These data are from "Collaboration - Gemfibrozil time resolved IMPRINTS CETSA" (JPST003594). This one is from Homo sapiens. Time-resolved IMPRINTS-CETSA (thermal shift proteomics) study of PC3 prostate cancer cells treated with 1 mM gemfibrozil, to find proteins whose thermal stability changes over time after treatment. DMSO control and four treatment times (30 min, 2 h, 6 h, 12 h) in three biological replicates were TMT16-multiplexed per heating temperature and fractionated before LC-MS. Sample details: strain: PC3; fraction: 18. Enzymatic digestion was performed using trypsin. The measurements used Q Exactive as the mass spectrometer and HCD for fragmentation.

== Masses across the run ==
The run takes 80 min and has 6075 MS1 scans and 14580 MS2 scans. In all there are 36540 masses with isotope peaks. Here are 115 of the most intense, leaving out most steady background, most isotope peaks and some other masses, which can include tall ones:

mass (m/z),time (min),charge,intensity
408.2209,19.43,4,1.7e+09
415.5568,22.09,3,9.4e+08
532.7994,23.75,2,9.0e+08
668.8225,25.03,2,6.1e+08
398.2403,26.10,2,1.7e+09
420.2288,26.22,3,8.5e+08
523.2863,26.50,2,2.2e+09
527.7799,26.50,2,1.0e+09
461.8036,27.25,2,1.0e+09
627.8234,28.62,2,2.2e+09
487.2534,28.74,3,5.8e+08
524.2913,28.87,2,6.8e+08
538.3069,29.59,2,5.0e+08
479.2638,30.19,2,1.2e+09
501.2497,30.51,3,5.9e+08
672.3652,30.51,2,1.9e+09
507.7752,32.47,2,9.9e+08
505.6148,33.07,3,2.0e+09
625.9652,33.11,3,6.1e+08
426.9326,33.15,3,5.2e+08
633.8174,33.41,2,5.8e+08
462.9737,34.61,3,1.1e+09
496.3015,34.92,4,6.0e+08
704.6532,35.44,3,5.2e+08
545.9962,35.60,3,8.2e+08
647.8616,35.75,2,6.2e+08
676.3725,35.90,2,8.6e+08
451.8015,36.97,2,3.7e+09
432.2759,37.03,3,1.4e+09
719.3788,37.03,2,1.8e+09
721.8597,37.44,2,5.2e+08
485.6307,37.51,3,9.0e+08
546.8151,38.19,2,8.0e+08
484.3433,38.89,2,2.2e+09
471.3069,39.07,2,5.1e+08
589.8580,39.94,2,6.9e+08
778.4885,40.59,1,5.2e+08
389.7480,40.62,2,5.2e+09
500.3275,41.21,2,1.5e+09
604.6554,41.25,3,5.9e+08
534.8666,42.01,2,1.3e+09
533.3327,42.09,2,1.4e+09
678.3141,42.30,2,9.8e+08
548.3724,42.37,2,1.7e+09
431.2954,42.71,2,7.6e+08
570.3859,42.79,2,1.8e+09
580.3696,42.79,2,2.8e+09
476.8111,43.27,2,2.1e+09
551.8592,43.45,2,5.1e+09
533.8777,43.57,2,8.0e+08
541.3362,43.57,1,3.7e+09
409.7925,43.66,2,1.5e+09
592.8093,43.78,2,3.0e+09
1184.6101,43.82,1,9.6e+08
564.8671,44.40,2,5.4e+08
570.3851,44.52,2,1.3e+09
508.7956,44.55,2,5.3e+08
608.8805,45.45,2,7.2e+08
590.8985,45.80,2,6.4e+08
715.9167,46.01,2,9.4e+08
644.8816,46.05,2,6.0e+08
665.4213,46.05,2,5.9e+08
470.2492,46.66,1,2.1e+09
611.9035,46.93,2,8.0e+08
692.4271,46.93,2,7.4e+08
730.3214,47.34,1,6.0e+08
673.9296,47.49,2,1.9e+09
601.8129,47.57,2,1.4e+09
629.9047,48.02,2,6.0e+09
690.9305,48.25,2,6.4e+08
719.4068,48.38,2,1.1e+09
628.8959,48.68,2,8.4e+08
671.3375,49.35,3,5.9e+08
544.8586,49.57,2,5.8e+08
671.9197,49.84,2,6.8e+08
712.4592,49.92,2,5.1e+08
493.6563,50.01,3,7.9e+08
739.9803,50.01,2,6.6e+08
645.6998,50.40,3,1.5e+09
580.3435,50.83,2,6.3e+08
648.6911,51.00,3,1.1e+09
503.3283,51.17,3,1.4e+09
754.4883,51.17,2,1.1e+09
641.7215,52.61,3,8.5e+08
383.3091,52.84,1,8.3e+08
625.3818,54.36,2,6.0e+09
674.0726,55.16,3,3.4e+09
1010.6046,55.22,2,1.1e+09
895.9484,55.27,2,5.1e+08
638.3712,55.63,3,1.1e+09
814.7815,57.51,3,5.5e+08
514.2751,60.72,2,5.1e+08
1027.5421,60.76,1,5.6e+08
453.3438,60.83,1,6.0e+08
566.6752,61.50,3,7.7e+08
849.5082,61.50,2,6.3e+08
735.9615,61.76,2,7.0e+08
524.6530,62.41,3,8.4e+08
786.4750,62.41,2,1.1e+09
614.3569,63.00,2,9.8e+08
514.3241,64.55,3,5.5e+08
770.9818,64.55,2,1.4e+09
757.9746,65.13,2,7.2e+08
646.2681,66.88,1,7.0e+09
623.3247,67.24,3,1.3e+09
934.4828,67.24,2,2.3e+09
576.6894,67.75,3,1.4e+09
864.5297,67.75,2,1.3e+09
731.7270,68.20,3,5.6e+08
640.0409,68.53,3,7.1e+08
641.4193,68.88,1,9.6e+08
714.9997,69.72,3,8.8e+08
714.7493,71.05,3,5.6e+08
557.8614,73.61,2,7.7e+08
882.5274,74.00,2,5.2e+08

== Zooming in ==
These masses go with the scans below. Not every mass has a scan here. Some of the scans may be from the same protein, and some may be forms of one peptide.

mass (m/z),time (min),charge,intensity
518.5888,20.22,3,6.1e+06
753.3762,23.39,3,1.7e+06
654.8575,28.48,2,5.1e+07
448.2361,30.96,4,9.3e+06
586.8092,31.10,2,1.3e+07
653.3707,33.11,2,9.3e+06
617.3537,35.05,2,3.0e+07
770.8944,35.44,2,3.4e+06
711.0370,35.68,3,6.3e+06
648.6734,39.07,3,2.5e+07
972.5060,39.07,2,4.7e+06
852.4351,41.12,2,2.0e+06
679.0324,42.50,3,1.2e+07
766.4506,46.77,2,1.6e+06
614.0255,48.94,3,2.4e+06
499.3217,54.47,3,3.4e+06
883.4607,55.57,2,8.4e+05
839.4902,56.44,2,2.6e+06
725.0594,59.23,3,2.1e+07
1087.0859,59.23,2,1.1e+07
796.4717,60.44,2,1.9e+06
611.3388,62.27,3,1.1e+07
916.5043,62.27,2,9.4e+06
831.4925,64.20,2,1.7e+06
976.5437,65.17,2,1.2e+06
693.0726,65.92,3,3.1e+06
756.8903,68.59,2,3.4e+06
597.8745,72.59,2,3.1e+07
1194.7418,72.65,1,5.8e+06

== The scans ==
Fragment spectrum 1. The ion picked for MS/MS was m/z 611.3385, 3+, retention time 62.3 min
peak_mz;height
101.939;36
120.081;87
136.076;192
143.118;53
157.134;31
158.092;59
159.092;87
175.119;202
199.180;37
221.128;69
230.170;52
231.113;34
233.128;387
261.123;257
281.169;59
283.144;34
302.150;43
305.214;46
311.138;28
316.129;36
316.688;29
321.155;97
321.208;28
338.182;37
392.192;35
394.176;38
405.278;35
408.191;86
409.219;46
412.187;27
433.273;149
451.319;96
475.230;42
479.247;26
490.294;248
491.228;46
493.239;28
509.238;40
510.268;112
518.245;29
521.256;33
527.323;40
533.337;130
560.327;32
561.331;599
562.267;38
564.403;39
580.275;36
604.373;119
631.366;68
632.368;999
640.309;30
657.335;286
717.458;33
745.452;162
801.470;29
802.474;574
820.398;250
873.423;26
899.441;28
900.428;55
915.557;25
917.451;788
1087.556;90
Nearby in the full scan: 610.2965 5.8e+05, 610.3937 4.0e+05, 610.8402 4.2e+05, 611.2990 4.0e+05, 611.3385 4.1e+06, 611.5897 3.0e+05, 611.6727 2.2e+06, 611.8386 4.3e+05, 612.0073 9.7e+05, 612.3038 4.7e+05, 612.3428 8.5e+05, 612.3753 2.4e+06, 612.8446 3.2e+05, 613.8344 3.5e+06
Interpretation: (+304.21)-QGAAIGIPYFTAYR (very high, 99%)
Assigned peaks: 632.368 -> b4 | 917.451 -> y7 | 561.331 -> b3 | 802.474 -> b6 | 233.128 -> internal PY-CO | 657.335 -> y5 | 261.123 -> internal PY | 820.398 -> y6 | 490.294 -> b2 | 175.119 -> y1 | 136.076 -> imm. Y | 745.452 -> b5 | 433.273 -> b1 | 533.337 -> a3 | 604.373 -> a4 | 510.268 -> y4 | 321.155 -> y2-NH3 | 1087.556 -> y9 | 120.081 -> imm. F | 408.191 -> internal PYF | 158.092 -> y1-NH3 | 900.428 -> y7-NH3 | 305.214 -> whole tag | 409.219 -> y3 | 509.238 -> internal PYFT | 394.176 -> internal YFT-H2O | 338.182 -> y2 | 580.275 -> internal PYFTA | 392.192 -> y3-NH3 | 405.278 -> a1 | 283.144 -> internal YF-CO | 717.458 -> a5 | 640.309 -> y5-NH3 | 311.138 -> internal YF | 493.239 -> y4-NH3 | 899.441 -> y7-H2O | 412.187 -> internal YFT | 915.557 -> b7

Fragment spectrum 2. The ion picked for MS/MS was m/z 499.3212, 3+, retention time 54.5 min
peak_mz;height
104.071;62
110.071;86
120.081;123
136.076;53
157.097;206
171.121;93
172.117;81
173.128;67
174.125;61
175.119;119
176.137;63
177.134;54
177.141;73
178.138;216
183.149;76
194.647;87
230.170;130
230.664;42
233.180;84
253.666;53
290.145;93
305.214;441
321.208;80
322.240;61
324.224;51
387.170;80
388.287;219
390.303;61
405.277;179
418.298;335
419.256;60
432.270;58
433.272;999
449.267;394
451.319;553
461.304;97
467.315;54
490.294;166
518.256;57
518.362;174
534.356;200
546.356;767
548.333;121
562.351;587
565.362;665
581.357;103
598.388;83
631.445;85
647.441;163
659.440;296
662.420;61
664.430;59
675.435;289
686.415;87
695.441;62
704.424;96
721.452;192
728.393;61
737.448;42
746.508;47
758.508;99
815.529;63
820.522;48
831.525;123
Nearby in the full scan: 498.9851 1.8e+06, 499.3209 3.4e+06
Interpretation: (+304.21)-IGSLVRNK(+304.21) picked at isotope +1 (high, 90%)
Assigned peaks: 565.362 -> y2 | 562.351 -> b3 | 451.319 -> y1 | 305.214 -> whole tag | 418.298 -> b1 | 675.435 -> b4 | 534.356 -> a3 | 647.441 -> a4 | 548.333 -> y2-NH3 | 390.303 -> a1 | 467.315 -> y5^2+

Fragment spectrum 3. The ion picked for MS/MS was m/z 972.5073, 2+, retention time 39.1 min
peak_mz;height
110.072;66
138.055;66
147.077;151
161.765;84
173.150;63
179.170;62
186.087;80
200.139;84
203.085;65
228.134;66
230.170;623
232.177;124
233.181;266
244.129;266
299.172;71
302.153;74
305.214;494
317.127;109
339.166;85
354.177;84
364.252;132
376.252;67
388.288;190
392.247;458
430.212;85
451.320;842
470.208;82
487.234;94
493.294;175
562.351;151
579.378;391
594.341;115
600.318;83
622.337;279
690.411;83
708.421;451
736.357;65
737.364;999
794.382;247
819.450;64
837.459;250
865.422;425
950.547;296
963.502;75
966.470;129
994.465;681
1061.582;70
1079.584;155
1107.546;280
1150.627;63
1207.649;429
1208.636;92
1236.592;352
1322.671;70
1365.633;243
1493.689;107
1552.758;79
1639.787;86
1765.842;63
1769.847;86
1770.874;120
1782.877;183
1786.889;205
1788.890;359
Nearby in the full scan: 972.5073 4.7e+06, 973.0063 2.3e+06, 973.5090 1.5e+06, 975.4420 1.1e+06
Interpretation: (+304.21)-STEDGAELEEQK(+304.21) (very high, 99%)
Assigned peaks: 737.364 -> b4 | 451.320 -> y1 | 994.465 -> b7 | 305.214 -> whole tag | 392.247 -> b1 | 708.421 -> y3 | 1207.649 -> y8 | 865.422 -> b6 | 579.378 -> y2 | 1236.592 -> b9 | 950.547 -> y5 | 1107.546 -> b8 | 622.337 -> b3 | 837.459 -> y4 | 794.382 -> b5 | 1365.633 -> b10 | 493.294 -> b2 | 1079.584 -> y6 | 562.351 -> y2-NH3 | 364.252 -> a1 | 966.470 -> a7 | 594.341 -> a3 | 1493.689 -> b11 | 690.411 -> y3-H2O | 1552.758 -> y11 | 963.502 -> p-H2O^2+ | 1061.582 -> y6-H2O | 1322.671 -> y9 | 819.450 -> y4-H2O | 1150.627 -> y7

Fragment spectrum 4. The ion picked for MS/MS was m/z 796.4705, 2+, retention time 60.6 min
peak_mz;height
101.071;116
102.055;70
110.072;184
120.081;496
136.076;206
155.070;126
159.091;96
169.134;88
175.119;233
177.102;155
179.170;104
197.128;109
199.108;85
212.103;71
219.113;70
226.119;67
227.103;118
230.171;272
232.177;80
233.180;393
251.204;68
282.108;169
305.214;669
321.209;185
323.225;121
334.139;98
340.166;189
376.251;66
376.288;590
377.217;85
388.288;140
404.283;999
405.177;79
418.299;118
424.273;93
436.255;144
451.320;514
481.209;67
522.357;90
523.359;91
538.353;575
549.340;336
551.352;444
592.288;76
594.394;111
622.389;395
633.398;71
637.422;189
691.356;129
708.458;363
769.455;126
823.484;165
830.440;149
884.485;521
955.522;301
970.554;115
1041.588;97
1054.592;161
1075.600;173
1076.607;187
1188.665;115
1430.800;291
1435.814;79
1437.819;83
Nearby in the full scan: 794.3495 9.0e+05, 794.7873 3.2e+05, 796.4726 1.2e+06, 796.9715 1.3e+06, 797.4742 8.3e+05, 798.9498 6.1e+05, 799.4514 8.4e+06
Interpretation: (+304.21)-VFAFDAVSK(+304.21) (very high, 99%)
Assigned peaks: 404.283 -> b1 | 305.214 -> whole tag | 376.288 -> a1 | 538.353 -> y2 | 884.485 -> b5 | 451.320 -> y1 | 120.081 -> imm. F | 551.352 -> b2 | 622.389 -> b3 | 708.458 -> y4 | 955.522 -> b6 | 637.422 -> y3 | 823.484 -> y5 | 1054.592 -> b7 | 769.455 -> b4 | 1188.665 -> y8 | 970.554 -> y6 | 594.394 -> a3 | 334.139 -> internal AFD | 1041.588 -> y7 | 523.359 -> a2 | 405.177 -> internal AFDA | 219.113 -> internal FA | 481.209 -> internal FAFD

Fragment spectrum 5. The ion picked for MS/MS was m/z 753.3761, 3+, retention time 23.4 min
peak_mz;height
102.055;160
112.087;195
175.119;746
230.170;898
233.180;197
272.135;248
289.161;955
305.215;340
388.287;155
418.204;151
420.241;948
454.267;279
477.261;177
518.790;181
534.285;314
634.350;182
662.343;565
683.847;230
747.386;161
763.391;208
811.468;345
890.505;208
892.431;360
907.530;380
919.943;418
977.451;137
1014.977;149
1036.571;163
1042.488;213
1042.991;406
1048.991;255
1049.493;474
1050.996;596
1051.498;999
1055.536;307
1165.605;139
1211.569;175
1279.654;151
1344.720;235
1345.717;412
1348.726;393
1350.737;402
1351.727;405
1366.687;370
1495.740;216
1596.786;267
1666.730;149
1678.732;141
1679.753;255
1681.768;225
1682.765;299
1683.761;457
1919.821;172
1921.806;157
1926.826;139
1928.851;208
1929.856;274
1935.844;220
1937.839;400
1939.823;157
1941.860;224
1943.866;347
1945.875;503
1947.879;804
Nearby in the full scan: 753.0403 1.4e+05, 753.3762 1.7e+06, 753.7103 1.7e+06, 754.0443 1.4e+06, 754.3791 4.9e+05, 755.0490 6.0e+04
Interpretation: (+304.21)-DGGQTESNEEGK(+304.21)ENR (very high, 99%)
Assigned peaks: 289.161 -> y2 | 420.241 -> b1 | 175.119 -> y1 | 662.343 -> b4 | 919.943 -> y14^2+ | 907.530 -> y5 | 1366.687 -> y9 | 892.431 -> b6 | 305.215 -> whole tag | 534.285 -> b3 | 454.267 -> y5^2+ | 1596.786 -> y11 | 272.135 -> y2-NH3 | 683.847 -> y9^2+ | 1495.740 -> y10 | 763.391 -> b5 | 890.505 -> y5-NH3 | 112.087 -> imm. R-NH3 | 634.350 -> a4 | 518.790 -> y6^2+ | 477.261 -> b2 | 1036.571 -> y6 | 102.055 -> imm. E | 418.204 -> y3 | 1279.654 -> y8 | 1165.605 -> y7

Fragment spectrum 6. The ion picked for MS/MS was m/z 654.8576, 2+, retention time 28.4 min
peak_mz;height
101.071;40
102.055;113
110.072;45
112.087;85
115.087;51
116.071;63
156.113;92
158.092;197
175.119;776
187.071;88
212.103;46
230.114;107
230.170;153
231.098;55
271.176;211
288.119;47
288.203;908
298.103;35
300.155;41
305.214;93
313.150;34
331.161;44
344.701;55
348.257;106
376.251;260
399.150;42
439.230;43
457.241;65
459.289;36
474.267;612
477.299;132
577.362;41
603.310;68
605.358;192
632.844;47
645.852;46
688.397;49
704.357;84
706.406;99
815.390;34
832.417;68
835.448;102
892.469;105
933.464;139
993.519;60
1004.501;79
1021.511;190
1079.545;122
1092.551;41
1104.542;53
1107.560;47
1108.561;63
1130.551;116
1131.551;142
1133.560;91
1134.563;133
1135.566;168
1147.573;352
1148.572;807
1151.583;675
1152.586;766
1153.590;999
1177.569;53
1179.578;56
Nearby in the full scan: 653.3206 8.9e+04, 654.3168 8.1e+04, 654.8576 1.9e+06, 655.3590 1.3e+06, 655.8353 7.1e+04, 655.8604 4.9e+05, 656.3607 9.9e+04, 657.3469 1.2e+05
Interpretation: (+304.21)-ATQTEGELR (very high, 99%)
Assigned peaks: 288.203 -> y2 | 175.119 -> y1 | 474.267 -> y4 | 376.251 -> b1 | 271.176 -> y2-NH3 | 158.092 -> y1-NH3 | 605.358 -> b3 | 1021.511 -> b7 | 933.464 -> y8 | 477.299 -> b2 | 102.055 -> imm. E | 230.114 -> internal TQ | 348.257 -> a1 | 892.469 -> b6 | 835.448 -> b5 | 706.406 -> b4 | 305.214 -> whole tag | 187.071 -> internal EG | 112.087 -> imm. R-NH3 | 704.357 -> y6 | 832.417 -> y7 | 603.310 -> y5 | 457.241 -> y4-NH3 | 993.519 -> a7 | 231.098 -> internal TE | 688.397 -> b4-H2O | 288.119 -> internal TEG | 645.852 -> p-H2O^2+ | 212.103 -> internal TQ-H2O | 331.161 -> internal TQT | 300.155 -> internal GEL | 577.362 -> a3 | 101.071 -> imm. Q | 459.289 -> b2-H2O | 313.150 -> internal TQT-H2O | 815.390 -> y7-NH3

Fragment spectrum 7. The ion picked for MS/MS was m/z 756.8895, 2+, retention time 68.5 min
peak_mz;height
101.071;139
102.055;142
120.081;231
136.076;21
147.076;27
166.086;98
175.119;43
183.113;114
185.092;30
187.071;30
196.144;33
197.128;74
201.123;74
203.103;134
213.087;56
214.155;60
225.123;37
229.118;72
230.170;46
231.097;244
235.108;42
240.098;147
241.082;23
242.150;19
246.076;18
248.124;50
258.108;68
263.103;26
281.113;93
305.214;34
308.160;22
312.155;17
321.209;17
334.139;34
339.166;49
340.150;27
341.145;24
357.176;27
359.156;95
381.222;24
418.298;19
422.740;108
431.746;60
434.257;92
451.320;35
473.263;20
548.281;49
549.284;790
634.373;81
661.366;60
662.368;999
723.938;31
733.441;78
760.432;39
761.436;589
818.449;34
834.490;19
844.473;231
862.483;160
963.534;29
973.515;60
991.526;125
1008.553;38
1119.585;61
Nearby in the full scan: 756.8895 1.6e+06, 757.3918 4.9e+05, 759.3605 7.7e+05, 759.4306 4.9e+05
Interpretation: (+304.21)-EDIVTEQIDF (very high, 99%)
Assigned peaks: 662.368 -> b3 | 549.284 -> b2 | 761.436 -> b4 | 231.097 -> internal TE | 120.081 -> imm. F | 844.473 -> b5-H2O | 862.483 -> b5 | 240.098 -> internal EQ-H2O | 102.055 -> imm. E | 101.071 -> imm. Q | 203.103 -> internal TE-CO | 991.526 -> b6 | 183.113 -> internal VT-H2O | 166.086 -> y1 | 359.156 -> internal TEQ | 281.113 -> y2 | 434.257 -> b1 | 634.373 -> a3 | 733.441 -> a4 | 201.123 -> internal VT | 229.118 -> internal DI | 258.108 -> internal EQ | 1119.585 -> b7 | 973.515 -> b6-H2O | 214.155 -> internal QI-CO | 213.087 -> internal TE-H2O | 305.214 -> whole tag | 963.534 -> a6 | 357.176 -> internal QID | 263.103 -> y2-H2O | 341.145 -> internal TEQ-H2O | 834.490 -> a5 | 242.150 -> internal QI

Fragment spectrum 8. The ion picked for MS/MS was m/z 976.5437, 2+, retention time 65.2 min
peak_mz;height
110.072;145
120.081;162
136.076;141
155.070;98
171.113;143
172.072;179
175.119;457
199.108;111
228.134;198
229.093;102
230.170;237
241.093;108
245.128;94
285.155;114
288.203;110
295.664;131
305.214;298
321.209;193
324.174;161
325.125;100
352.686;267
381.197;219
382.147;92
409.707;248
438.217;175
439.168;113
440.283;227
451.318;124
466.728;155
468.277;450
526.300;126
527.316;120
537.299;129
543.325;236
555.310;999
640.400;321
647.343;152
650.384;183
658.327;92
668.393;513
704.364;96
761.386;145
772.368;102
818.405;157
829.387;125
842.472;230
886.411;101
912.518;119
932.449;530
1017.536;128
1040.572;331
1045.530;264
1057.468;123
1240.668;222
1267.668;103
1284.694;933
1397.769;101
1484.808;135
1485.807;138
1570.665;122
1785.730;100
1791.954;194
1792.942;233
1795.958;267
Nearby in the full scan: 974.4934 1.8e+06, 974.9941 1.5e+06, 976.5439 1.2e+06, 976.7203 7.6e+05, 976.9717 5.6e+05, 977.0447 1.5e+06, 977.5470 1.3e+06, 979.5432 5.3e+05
Interpretation: (+304.21)-YSIPFPTPTTPLTGR (very high, 99%)
Assigned peaks: 555.310 -> b2 | 1284.694 -> y12 | 668.393 -> b3 | 175.119 -> y1 | 468.277 -> b1 | 1040.572 -> y10 | 640.400 -> a3 | 305.214 -> whole tag | 543.325 -> y5 | 842.472 -> y8 | 440.283 -> a1 | 650.384 -> b3-H2O | 120.081 -> imm. F | 171.113 -> internal PT-CO | 136.076 -> imm. Y | 1485.807 -> y14 isotope | 1484.808 -> y14 | 537.299 -> b2-H2O | 526.300 -> y5-NH3 | 527.316 -> a2 | 912.518 -> b5 | 199.108 -> internal PT | 1267.668 -> y12-NH3 | 1397.769 -> y13 | 245.128 -> internal PF

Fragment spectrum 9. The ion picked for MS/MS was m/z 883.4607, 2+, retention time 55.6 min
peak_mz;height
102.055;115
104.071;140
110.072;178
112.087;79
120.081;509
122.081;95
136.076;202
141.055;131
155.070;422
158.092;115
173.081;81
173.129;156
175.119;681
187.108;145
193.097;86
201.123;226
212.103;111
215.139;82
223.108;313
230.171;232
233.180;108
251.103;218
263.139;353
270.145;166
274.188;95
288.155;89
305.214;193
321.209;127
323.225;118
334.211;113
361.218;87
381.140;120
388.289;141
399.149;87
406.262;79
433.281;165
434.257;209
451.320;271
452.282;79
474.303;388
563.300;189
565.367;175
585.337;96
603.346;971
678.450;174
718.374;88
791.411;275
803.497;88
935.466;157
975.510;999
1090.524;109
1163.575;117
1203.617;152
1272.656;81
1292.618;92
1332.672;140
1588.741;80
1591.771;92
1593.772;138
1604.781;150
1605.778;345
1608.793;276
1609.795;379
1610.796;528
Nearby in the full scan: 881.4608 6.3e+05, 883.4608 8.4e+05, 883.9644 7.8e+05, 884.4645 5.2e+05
Interpretation: (+304.21)-EELDSGLDELSVR (very high, 99%)
Assigned peaks: 975.510 -> y9 | 603.346 -> y5 | 175.119 -> y1 | 474.303 -> y4 | 791.411 -> b4 | 434.257 -> b1 | 305.214 -> whole tag | 563.300 -> b2 | 935.466 -> b6 | 1203.617 -> y11 | 1332.672 -> y12 | 1163.575 -> b8 | 158.092 -> y1-NH3 | 102.055 -> imm. E | 585.337 -> y5-H2O | 274.188 -> y2 | 1292.618 -> b9 | 718.374 -> y6 | 361.218 -> y3 | 406.262 -> a1 | 112.087 -> imm. R-NH3

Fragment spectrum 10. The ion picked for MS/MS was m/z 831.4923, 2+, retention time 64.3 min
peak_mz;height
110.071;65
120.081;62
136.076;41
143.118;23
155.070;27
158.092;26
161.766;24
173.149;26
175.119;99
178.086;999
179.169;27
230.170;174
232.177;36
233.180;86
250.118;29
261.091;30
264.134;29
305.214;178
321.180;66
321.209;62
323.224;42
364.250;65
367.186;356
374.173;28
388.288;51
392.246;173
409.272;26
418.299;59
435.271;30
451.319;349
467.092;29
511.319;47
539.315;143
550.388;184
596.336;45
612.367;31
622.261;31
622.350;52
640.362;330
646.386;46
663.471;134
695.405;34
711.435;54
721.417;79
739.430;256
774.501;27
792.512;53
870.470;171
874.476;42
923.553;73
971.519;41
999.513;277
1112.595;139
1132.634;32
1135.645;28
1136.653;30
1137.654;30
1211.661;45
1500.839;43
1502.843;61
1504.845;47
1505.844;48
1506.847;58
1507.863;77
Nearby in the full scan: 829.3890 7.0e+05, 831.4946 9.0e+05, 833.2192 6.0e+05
Interpretation: (+304.21)-SFTVMELVK(+304.21) (very high, 99%)
Assigned peaks: 451.319 -> y1 | 640.362 -> b3 | 999.513 -> b6 | 739.430 -> b4 | 550.388 -> y2 | 305.214 -> whole tag | 392.246 -> b1 | 870.470 -> b5 | 539.315 -> b2 | 1112.595 -> b7 | 663.471 -> y3 | 721.417 -> b4-H2O | 923.553 -> y5 | 364.250 -> a1 | 120.081 -> imm. F | 711.435 -> a4 | 792.512 -> y4 | 622.350 -> b3-H2O | 511.319 -> a2 | 1211.661 -> b8 | 971.519 -> a6 | 612.367 -> a3 | 261.091 -> internal ME | 374.173 -> internal MEL | 774.501 -> y4-H2O

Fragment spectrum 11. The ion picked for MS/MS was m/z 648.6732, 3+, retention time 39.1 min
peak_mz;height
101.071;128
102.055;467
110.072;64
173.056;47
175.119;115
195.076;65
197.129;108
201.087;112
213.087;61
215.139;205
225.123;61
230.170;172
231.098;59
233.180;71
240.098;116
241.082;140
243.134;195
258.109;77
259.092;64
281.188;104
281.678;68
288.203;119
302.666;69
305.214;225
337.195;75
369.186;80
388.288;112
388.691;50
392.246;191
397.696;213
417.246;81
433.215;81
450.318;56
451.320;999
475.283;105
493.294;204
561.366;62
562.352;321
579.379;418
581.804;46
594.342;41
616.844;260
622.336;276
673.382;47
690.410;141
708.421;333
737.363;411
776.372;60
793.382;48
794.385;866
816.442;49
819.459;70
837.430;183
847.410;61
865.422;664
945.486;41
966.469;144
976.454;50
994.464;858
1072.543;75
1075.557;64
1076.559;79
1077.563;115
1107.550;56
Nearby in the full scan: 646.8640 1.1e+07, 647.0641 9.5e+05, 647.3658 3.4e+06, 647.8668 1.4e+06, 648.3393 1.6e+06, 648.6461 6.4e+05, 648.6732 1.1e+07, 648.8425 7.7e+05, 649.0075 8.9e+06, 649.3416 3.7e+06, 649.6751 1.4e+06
The same neutral mass as scan 3, in a different charge state and at about the same time. Shared peaks include that scan's b4, b5, b6, b7, b8, y1, y2 and y3.
Interpretation: (+304.21)-STEDGAELEEQK(+304.21) (very high, 99%)
Assigned peaks: 451.320 -> y1 | 794.385 -> b5 | 994.464 -> b7 | 865.422 -> b6 | 102.055 -> imm. E | 579.379 -> y2 | 737.363 -> b4 | 708.421 -> y3 | 562.352 -> y2-NH3 | 622.336 -> b3 | 305.214 -> whole tag | 215.139 -> internal EL-CO | 493.294 -> b2 | 243.134 -> internal EL | 392.246 -> b1 | 837.430 -> a6 | 966.469 -> a7 | 690.410 -> y3-H2O | 241.082 -> internal EE-H2O | 101.071 -> imm. Q | 240.098 -> internal EQ-H2O | 201.087 -> internal AE | 475.283 -> b2-H2O | 258.109 -> internal EQ | 819.459 -> y4-H2O | 281.678 -> y2-NH3^2+ | 259.092 -> internal EE | 561.366 -> y2-H2O | 225.123 -> internal EL-H2O | 213.087 -> internal TE-H2O | 847.410 -> b6-H2O | 776.372 -> b5-H2O | 231.098 -> internal TE | 1107.550 -> b8 | 976.454 -> b7-H2O | 173.056 -> internal DG | 594.342 -> a3

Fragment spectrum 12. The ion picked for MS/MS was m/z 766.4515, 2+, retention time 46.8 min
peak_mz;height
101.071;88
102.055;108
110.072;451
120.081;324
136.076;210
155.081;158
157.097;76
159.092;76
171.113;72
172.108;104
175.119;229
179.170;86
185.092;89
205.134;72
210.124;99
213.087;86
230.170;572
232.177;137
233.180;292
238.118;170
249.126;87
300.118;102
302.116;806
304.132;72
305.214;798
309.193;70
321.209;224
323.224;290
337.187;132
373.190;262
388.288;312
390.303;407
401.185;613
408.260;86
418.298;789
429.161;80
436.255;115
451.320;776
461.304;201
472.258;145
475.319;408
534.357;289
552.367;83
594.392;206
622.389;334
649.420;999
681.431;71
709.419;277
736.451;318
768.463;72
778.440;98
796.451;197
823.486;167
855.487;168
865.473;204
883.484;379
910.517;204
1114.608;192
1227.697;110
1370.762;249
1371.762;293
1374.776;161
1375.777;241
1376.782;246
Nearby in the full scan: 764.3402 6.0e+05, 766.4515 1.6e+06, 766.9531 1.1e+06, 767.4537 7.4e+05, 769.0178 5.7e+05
Interpretation: (+304.21)-LGFSSSPTK(+304.21) (very high, 99%)
Assigned peaks: 649.420 -> y3 | 305.214 -> whole tag | 418.298 -> b1 | 451.320 -> y1 | 475.319 -> b2 | 390.303 -> a1 | 883.484 -> b6 | 622.389 -> b3 | 120.081 -> imm. F | 736.451 -> y4 | 534.357 -> y2-H2O | 709.419 -> b4 | 594.392 -> a3 | 865.473 -> b6-H2O | 910.517 -> y6 | 796.451 -> b5 | 1114.608 -> y8 | 855.487 -> a6 | 823.486 -> y5 | 778.440 -> b5-H2O | 185.092 -> internal SP | 552.367 -> y2 | 157.097 -> internal SP-CO

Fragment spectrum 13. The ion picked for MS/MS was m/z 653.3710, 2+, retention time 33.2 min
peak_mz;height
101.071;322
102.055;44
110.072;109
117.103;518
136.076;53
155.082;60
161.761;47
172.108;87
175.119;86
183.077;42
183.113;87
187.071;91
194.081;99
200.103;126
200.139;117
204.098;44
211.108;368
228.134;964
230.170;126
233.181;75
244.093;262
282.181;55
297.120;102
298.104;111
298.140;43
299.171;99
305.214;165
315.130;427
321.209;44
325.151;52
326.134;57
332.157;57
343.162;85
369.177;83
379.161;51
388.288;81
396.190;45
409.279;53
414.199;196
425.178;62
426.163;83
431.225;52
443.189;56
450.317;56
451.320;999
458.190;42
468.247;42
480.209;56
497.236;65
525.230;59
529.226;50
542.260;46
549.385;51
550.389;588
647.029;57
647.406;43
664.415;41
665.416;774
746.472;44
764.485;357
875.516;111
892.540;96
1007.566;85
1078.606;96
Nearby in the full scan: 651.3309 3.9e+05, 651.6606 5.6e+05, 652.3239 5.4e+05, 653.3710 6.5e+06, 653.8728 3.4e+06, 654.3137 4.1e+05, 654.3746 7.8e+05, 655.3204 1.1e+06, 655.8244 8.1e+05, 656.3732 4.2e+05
Interpretation: VQADQVDVK(+304.21) (very high, 99%)
Assigned peaks: 451.320 -> y1 | 228.134 -> b2 | 665.416 -> y3 | 550.389 -> y2 | 315.130 -> internal QAD | 211.108 -> b2-NH3 | 764.485 -> y4 | 101.071 -> imm. Q | 244.093 -> internal DQ | 414.199 -> b4 | 305.214 -> whole tag | 200.103 -> internal QA | 200.139 -> a2 | 875.516 -> y5-NH3 | 299.171 -> b3 | 1078.606 -> y7 | 892.540 -> y5 | 187.071 -> internal AD | 172.108 -> internal QA-CO | 1007.566 -> y6 | 343.162 -> internal DQV | 525.230 -> b5-NH3 | 443.189 -> internal QADQ | 542.260 -> b5 | 396.190 -> b4-H2O | 746.472 -> y4-H2O | 647.406 -> y3-H2O | 458.190 -> internal DQVD

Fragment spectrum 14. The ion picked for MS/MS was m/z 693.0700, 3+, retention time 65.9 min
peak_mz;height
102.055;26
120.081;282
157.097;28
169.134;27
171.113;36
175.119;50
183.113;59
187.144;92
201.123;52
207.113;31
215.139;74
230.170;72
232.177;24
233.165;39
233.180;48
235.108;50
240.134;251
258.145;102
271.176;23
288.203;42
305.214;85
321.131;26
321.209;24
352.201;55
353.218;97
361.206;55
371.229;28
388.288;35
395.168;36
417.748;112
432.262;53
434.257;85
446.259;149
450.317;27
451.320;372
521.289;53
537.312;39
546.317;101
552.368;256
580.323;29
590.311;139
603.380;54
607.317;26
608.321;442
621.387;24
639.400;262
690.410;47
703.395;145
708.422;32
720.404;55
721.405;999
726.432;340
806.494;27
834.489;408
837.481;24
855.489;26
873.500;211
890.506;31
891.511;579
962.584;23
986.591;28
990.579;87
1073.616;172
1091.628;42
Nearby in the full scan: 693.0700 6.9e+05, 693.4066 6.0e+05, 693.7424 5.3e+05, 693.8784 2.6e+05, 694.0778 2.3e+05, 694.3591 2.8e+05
Interpretation: (+304.21)-ESSIIGVTLFSSTK(+304.21) (very high, 99%)
Assigned peaks: 721.405 -> b4 | 891.511 -> b6 | 608.321 -> b3 | 834.489 -> b5 | 451.320 -> y1 | 726.432 -> y4 | 120.081 -> imm. F | 639.400 -> y3 | 552.368 -> y2 | 240.134 -> internal GVT-H2O | 873.500 -> y5 | 1073.616 -> b8-H2O | 703.395 -> b4-H2O | 590.311 -> b3-H2O | 258.145 -> internal GVT | 187.144 -> internal TL-CO | 990.579 -> b7 | 434.257 -> b1 | 305.214 -> whole tag | 215.139 -> internal TL | 183.113 -> internal SI-H2O | 521.289 -> b2 | 201.123 -> internal SI | 235.108 -> internal FS | 1091.628 -> b8 | 171.113 -> internal IG | 708.422 -> y4-H2O | 207.113 -> internal FS-CO | 580.323 -> a3 | 986.591 -> y6 | 371.229 -> internal SIIG | 157.097 -> internal GV | 806.494 -> a5 | 855.489 -> y5-H2O | 102.055 -> imm. E | 621.387 -> y3-H2O | 962.584 -> a7

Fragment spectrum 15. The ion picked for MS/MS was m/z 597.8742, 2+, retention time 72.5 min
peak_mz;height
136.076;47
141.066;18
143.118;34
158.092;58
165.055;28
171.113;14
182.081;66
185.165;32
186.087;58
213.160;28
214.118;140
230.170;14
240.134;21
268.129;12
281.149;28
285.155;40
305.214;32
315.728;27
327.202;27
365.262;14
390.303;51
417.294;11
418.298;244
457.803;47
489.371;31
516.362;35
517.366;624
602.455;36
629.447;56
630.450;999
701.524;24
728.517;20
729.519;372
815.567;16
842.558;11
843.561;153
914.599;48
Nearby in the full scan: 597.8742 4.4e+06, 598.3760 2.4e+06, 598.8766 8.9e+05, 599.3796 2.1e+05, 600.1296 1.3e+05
Interpretation: (+304.21)-LVLVNAVY (very high, 99%)
Assigned peaks: 630.450 -> b3 | 517.366 -> b2 | 729.519 -> b4 | 418.298 -> b1 | 843.561 -> b5 | 214.118 -> internal VN | 182.081 -> y1 | 158.092 -> internal NA-CO | 186.087 -> internal NA | 390.303 -> a1 | 914.599 -> b6 | 136.076 -> imm. Y | 285.155 -> internal VNA | 602.455 -> a3 | 143.118 -> internal AV-CO | 305.214 -> whole tag | 185.165 -> internal VL-CO | 489.371 -> a2 | 213.160 -> internal VL | 281.149 -> y2 | 327.202 -> internal LVN | 701.524 -> a4 | 815.567 -> a5 | 171.113 -> internal AV

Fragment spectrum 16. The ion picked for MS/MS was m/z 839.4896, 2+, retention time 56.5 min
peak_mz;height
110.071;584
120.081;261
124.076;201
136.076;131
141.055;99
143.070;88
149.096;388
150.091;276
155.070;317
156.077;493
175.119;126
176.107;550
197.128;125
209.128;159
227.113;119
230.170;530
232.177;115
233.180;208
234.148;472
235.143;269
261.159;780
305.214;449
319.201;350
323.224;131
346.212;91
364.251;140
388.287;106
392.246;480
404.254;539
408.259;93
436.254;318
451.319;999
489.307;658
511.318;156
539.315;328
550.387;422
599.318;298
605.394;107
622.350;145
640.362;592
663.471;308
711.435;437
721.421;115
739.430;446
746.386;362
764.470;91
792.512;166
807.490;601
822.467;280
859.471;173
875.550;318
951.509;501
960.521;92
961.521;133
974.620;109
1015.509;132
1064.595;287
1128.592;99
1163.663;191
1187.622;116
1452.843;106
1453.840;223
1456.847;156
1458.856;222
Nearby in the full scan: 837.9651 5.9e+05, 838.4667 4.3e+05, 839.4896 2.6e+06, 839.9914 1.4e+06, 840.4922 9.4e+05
Relative to scan 10, this peptide measures about 15.99 Da heavier. Shared peaks include that scan's b1, b2, b3, b4, y1, y2, y3 and y4. Shifted by that mass: that scan's b6 to 1015.509, b7 to 1128.592.
Interpretation: (+304.21)-SFTVM(+15.99)ELVK(+304.21) (very high, 99%)
Assigned peaks: 451.319 -> y1 | 807.490 -> p-CH4SO^2+ | 640.362 -> b3 | 951.509 -> b6-CH4SO | 392.246 -> b1 | 305.214 -> whole tag | 739.430 -> b4 | 711.435 -> a4 | 550.387 -> y2 | 539.315 -> b2 | 875.550 -> y5-CH4SO | 663.471 -> y3 | 1064.595 -> b7-CH4SO | 822.467 -> b5-CH4SO | 120.081 -> imm. F | 1163.663 -> b8-CH4SO | 792.512 -> y4 | 511.318 -> a2 | 622.350 -> b3-H2O | 364.251 -> a1 | 1015.509 -> b6 | 721.421 -> b4-H2O | 974.620 -> y6-CH4SO | 1128.592 -> b7

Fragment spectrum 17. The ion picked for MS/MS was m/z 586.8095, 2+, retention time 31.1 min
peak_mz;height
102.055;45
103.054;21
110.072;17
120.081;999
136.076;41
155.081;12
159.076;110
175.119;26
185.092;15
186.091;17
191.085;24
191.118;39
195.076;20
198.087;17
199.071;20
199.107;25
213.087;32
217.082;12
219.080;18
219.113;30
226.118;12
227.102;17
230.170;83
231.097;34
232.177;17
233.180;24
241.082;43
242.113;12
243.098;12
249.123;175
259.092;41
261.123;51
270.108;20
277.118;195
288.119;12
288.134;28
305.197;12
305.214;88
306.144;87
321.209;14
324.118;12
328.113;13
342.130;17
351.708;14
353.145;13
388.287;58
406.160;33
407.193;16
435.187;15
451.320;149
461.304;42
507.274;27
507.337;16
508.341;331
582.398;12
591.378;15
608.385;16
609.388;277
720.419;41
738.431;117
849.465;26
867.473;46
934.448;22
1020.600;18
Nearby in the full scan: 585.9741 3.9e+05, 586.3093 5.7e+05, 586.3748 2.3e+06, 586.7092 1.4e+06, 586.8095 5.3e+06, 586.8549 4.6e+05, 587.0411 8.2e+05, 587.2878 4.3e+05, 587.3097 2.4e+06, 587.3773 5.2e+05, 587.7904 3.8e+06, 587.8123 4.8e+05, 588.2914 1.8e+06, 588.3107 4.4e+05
Interpretation: SAFEETGK(+304.21) (very high, 99%)
Assigned peaks: 120.081 -> imm. F | 508.341 -> y2 | 609.388 -> y3 | 277.118 -> internal FE | 249.123 -> internal FE-CO | 451.320 -> y1 | 738.431 -> y4 | 159.076 -> b2 | 305.214 -> whole tag | 306.144 -> b3 | 867.473 -> y5 | 102.055 -> imm. E | 241.082 -> internal EE-H2O | 720.419 -> y4-H2O | 259.092 -> internal EE | 191.118 -> internal AF-CO | 231.097 -> internal ET | 406.160 -> internal FEE | 213.087 -> internal ET-H2O | 219.113 -> internal AF | 288.134 -> b3-H2O | 849.465 -> y5-H2O | 270.108 -> internal ETG-H2O | 407.193 -> a4 | 591.378 -> y3-H2O | 435.187 -> b4 | 288.119 -> internal ETG

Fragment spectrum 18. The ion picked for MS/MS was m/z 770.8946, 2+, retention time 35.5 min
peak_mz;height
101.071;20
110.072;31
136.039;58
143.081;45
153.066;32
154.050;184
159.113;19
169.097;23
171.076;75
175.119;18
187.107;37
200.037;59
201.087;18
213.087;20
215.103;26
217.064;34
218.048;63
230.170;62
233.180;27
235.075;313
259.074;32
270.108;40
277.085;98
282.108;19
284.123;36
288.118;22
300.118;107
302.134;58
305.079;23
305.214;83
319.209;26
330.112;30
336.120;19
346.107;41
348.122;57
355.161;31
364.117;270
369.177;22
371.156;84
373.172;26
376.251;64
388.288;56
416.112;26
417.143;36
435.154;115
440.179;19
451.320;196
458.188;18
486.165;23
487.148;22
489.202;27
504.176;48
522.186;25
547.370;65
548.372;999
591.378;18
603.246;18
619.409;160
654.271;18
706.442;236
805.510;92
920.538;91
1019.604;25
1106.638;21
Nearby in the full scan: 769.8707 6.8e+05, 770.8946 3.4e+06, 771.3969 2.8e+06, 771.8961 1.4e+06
Interpretation: SM(+15.99)EASVDVSAPK(+304.21) (very high, 99%)
Assigned peaks: 548.372 -> y2 | 235.075 -> b2 | 364.117 -> b3 | 706.442 -> y4 | 451.320 -> y1 | 619.409 -> y3 | 435.154 -> b4 | 300.118 -> b3-CH4SO | 277.085 -> internal M(+15.99)E | 805.510 -> y5 | 920.538 -> y6 | 371.156 -> b4-CH4SO | 305.214 -> whole tag | 171.076 -> b2-CH4SO | 302.134 -> internal SVD | 348.122 -> internal M(+15.99)EA | 504.176 -> b5-H2O | 346.107 -> b3-H2O | 270.108 -> internal EAS-H2O | 187.107 -> internal SV | 417.143 -> b4-H2O | 284.123 -> internal SVD-H2O | 217.064 -> b2-H2O | 259.074 -> internal M(+15.99)E-H2O | 330.112 -> internal M(+15.99)EA-H2O | 373.172 -> internal ASVD | 215.103 -> internal VD | 1019.604 -> y7 | 522.186 -> b5 | 169.097 -> internal AP | 288.118 -> internal EAS | 1106.638 -> y8 | 336.120 -> a3 | 159.113 -> internal SV-CO | 201.087 -> internal EA | 603.246 -> b6-H2O | 458.188 -> b5-CH4SO

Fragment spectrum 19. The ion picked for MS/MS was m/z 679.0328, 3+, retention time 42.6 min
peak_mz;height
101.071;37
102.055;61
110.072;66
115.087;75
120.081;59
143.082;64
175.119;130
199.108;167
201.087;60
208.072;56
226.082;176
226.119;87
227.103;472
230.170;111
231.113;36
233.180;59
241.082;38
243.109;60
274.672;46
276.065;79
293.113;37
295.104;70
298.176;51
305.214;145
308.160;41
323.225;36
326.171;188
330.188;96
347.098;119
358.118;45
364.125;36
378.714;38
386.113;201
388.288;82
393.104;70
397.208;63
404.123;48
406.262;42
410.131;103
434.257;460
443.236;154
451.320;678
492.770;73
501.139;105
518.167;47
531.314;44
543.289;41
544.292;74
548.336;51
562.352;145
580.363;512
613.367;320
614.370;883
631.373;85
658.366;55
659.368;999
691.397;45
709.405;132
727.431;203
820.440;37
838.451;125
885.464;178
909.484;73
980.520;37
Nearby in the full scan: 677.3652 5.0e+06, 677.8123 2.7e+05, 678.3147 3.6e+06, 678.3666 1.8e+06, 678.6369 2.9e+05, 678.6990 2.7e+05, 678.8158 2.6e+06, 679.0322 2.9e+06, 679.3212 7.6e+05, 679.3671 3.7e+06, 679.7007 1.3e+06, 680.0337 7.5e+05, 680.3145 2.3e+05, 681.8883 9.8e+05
Interpretation: (+304.21)-EPQPEVAAAEEEK(+304.21) (very high, 99%)
Assigned peaks: 659.368 -> b3 | 451.320 -> y1 | 580.363 -> y2 | 434.257 -> b1 | 326.171 -> internal PEV | 885.464 -> b5 | 305.214 -> whole tag | 562.352 -> y2-H2O | 709.405 -> y3 | 838.451 -> y4 | 631.373 -> a3 | 909.484 -> y5 | 397.208 -> internal PEVA | 102.055 -> imm. E | 691.397 -> y3-H2O | 531.314 -> b2 | 406.262 -> a1 | 308.160 -> internal PEV-H2O | 980.520 -> y6 | 101.071 -> imm. Q | 820.440 -> y4-H2O

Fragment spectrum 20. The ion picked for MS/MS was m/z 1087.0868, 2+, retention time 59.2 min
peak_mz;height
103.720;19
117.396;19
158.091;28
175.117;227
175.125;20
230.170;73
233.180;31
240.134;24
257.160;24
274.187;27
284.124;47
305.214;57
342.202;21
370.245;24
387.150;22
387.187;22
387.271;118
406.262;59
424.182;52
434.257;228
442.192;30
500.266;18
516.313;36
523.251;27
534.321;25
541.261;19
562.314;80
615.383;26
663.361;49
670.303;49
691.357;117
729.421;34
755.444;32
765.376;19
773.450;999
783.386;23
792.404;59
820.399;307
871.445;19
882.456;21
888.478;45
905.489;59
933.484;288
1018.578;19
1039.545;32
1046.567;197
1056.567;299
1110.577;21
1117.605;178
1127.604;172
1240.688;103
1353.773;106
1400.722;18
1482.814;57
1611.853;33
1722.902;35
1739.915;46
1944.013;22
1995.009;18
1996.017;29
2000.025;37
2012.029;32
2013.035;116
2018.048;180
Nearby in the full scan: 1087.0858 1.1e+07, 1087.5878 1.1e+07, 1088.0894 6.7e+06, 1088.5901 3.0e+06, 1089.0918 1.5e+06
Interpretation: (+304.21)-EQEELLAPADGTVELVR (very high, 99%)
Assigned peaks: 773.450 -> y7 | 820.399 -> b4 | 1056.567 -> y10 | 933.484 -> b5 | 434.257 -> b1 | 175.117 -> y1 | 1046.567 -> b6 | 1117.605 -> b7 | 1127.604 -> y11 | 387.271 -> y3 | 691.357 -> b3 | 1353.773 -> y13 | 1240.688 -> y12 | 562.314 -> b2 | 905.489 -> a5 | 792.404 -> a4 | 406.262 -> a1 | 1482.814 -> y14 | 305.214 -> whole tag | 663.361 -> a3 | 284.124 -> internal PAD | 1739.915 -> y16 | 888.478 -> y8 | 516.313 -> y4 | 1722.902 -> y16-NH3 | 1611.853 -> y15 | 1039.545 -> y10-NH3 | 755.444 -> y7-H2O | 442.192 -> internal PADGT | 158.091 -> y1-NH3 | 274.187 -> y2 | 615.383 -> y5 | 534.321 -> a2 | 370.245 -> y3-NH3 | 240.134 -> internal APA | 257.160 -> y2-NH3 | 387.150 -> internal QEE | 387.187 -> internal GTVE | 1110.577 -> y11-NH3 | 342.202 -> internal VEL | 541.261 -> internal PADGTV | 871.445 -> y8-NH3 | 1018.578 -> a6 | 1400.722 -> b10

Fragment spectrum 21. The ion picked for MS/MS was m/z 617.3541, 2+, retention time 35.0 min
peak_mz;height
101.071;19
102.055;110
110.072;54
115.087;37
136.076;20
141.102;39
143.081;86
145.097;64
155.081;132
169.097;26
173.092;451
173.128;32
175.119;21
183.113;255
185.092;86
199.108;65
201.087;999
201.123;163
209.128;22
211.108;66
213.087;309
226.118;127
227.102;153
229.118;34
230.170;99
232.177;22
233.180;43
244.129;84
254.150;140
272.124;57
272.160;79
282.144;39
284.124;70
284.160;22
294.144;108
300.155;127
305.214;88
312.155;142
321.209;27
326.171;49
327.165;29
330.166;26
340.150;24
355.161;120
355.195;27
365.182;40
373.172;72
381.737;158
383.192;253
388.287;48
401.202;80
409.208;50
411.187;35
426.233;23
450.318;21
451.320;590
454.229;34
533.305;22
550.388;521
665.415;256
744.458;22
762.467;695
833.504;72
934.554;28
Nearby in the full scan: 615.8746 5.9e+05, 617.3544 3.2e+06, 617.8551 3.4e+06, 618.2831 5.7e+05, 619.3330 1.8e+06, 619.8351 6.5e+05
Interpretation: AEVTAPDVK(+304.21) (very high, 99%)
Assigned peaks: 201.087 -> b2 | 762.467 -> y4 | 451.320 -> y1 | 550.388 -> y2 | 173.092 -> a2 | 213.087 -> internal PD | 665.415 -> y3 | 183.113 -> internal VT-H2O | 383.192 -> b4-H2O | 201.123 -> internal VT | 381.737 -> y4^2+ | 312.155 -> internal PDV | 300.155 -> b3 | 102.055 -> imm. E | 305.214 -> whole tag | 185.092 -> internal PD-CO | 401.202 -> b4 | 272.160 -> a3 | 833.504 -> y5 | 284.124 -> internal APD | 211.108 -> internal EV-H2O | 141.102 -> internal AP-CO | 282.144 -> b3-H2O | 454.229 -> b5-H2O | 229.118 -> internal EV | 173.128 -> internal VT-CO | 934.554 -> y6 | 330.166 -> internal EVT | 169.097 -> internal AP | 744.458 -> y4-H2O

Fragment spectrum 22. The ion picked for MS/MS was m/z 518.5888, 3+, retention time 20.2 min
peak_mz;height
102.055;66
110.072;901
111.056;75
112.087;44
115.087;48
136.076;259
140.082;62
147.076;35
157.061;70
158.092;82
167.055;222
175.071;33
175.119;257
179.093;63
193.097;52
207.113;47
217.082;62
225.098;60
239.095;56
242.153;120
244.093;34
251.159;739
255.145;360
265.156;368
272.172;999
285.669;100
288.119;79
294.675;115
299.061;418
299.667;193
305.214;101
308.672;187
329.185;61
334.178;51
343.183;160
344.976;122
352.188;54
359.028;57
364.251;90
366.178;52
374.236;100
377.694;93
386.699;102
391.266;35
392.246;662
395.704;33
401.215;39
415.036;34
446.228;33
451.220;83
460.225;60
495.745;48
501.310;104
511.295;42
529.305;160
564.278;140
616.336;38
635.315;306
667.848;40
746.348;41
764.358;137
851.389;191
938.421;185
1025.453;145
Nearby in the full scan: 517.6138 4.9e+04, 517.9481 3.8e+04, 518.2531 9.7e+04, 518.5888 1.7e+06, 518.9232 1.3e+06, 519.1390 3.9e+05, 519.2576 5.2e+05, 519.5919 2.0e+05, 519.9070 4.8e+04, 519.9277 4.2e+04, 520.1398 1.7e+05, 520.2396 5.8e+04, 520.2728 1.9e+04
Interpretation: (+304.21)-SHSSSEAYEPR (very high, 99%)
Assigned peaks: 272.172 -> y2 | 110.072 -> imm. H | 392.246 -> b1 | 265.156 -> b2^2+ | 255.145 -> y2-NH3 | 635.315 -> y5 | 136.076 -> imm. Y | 175.119 -> y1 | 299.667 -> b3-H2O^2+ | 851.389 -> y7 | 308.672 -> b3^2+ | 938.421 -> y8 | 529.305 -> b2 | 343.183 -> b4-H2O^2+ | 1025.453 -> y9 | 564.278 -> y4 | 764.358 -> y6 | 501.310 -> a2 | 386.699 -> b5-H2O^2+ | 305.214 -> whole tag | 364.251 -> a1 | 451.220 -> b6-H2O^2+ | 158.092 -> y1-NH3 | 288.119 -> internal SEA | 157.061 -> internal SS-H2O | 102.055 -> imm. E | 217.082 -> internal SE | 225.098 -> internal HS | 460.225 -> b6^2+ | 352.188 -> b4^2+ | 495.745 -> b7^2+ | 112.087 -> imm. R-NH3 | 511.295 -> b2-H2O | 746.348 -> y6-H2O | 401.215 -> y3 | 616.336 -> b3 | 147.076 -> internal SS-CO | 395.704 -> b5^2+ | 175.071 -> internal SS

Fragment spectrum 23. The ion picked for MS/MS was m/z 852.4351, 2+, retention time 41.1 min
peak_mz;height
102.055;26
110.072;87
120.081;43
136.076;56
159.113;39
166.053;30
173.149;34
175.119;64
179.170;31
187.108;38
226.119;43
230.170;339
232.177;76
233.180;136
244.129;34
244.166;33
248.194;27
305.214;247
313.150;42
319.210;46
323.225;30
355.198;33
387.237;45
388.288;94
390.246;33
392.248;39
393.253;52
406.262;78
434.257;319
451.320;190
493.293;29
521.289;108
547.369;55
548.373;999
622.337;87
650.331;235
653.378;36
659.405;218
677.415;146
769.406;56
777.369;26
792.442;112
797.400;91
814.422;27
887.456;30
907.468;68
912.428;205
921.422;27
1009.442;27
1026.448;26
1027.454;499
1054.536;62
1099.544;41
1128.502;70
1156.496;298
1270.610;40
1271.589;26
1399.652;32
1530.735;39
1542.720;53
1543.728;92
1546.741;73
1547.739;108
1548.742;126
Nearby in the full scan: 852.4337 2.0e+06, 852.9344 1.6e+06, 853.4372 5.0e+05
Interpretation: (+304.21)-ESEFDDEPK(+304.21) (very high, 99%)
Assigned peaks: 548.373 -> y2 | 1027.454 -> b6 | 434.257 -> b1 | 1156.496 -> b7 | 305.214 -> whole tag | 650.331 -> b3 | 659.405 -> y3-H2O | 912.428 -> b5 | 451.320 -> y1 | 677.415 -> y3 | 792.442 -> y4 | 521.289 -> b2 | 797.400 -> b4 | 622.337 -> a3 | 406.262 -> a1 | 1128.502 -> a7 | 907.468 -> y5 | 1054.536 -> y6 | 769.406 -> a4 | 120.081 -> imm. F | 1270.610 -> y8 | 493.293 -> a2 | 1009.442 -> b6-H2O | 102.055 -> imm. E

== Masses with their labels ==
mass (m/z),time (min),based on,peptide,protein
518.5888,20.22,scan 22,(+304.21)-SHSSSEAYEPR,AHNAK2
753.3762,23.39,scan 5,(+304.21)-DGGQTESNEEGK(+304.21)ENR,UBAP2L
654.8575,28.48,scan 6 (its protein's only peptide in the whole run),(+304.21)-ATQTEGELR,BOLA3 (rests on one peptide)
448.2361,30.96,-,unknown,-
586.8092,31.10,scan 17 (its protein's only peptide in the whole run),SAFEETGK(+304.21),CNPY3 (rests on one peptide)
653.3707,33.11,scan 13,VQADQVDVK(+304.21),AHNAK2
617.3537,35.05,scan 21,AEVTAPDVK(+304.21),AHNAK2
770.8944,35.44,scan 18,SM(+15.99)EASVDVSAPK(+304.21),AHNAK2
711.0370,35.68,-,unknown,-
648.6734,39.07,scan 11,(+304.21)-STEDGAELEEQK(+304.21),AHNAK2
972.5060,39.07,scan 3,(+304.21)-STEDGAELEEQK(+304.21),AHNAK2
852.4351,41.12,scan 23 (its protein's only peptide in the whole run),(+304.21)-ESEFDDEPK(+304.21),THRAP3 (rests on one peptide)
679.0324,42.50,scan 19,(+304.21)-EPQPEVAAAEEEK(+304.21),SLC16A3
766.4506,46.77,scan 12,(+304.21)-LGFSSSPTK(+304.21),AHNAK2
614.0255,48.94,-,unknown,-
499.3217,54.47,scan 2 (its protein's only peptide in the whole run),(+304.21)-IGSLVRNK(+304.21) picked at isotope +1,KRR1 (rests on one peptide)
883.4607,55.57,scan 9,(+304.21)-EELDSGLDELSVR,PALM2AKAP2
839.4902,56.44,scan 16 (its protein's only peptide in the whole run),(+304.21)-SFTVM(+15.99)ELVK(+304.21),LACTB2 (rests on one peptide)
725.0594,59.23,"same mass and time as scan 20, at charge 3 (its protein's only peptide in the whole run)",(+304.21)-EQEELLAPADGTVELVR,TYMP (rests on one peptide)
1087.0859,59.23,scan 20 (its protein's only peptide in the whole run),(+304.21)-EQEELLAPADGTVELVR,TYMP (rests on one peptide)
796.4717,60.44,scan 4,(+304.21)-VFAFDAVSK(+304.21),IRF2BPL
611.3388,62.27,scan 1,(+304.21)-QGAAIGIPYFTAYR,CRYZ
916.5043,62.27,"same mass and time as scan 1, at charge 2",(+304.21)-QGAAIGIPYFTAYR,CRYZ
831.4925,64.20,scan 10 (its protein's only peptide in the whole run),(+304.21)-SFTVMELVK(+304.21),LACTB2 (rests on one peptide)
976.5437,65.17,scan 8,(+304.21)-YSIPFPTPTTPLTGR,UBAP2L
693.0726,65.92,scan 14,(+304.21)-ESSIIGVTLFSSTK(+304.21),CRYZ
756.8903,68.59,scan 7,(+304.21)-EDIVTEQIDF,PALM2AKAP2
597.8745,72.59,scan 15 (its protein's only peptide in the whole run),(+304.21)-LVLVNAVY,SERPINB6 (or a close relative) (rests on one peptide)
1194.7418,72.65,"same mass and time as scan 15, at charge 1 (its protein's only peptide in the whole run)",(+304.21)-LVLVNAVY,SERPINB6 (or a close relative) (rests on one peptide)

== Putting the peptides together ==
- Scans 1 and 14: 2 peptides of Quinone oxidoreductase (CRYZ, Q08257). These scans cover residues 125-138 and 263-276 of its 329 residues.
- Scans 3, 11, 12, 13, 18, 21 and 22: 6 peptides of Protein AHNAK2 (AHNAK2, Q8IVF2). These scans cover residues 278-288, 693-704, 785-793, 1057-1065, 5702-5710 and 5714-5725 of its 5795 residues.
- Scans 5 and 8: 2 peptides of Ubiquitin-associated protein 2-like (UBAP2L, Q14157). These scans cover residues 110-124 and 835-849 of its 1087 residues.
- Scans 7 and 9: 2 peptides of PALM2-AKAP2 fusion protein (PALM2AKAP2, Q9Y2D5). These scans cover residues 545-554 and 700-712 of its 1103 residues.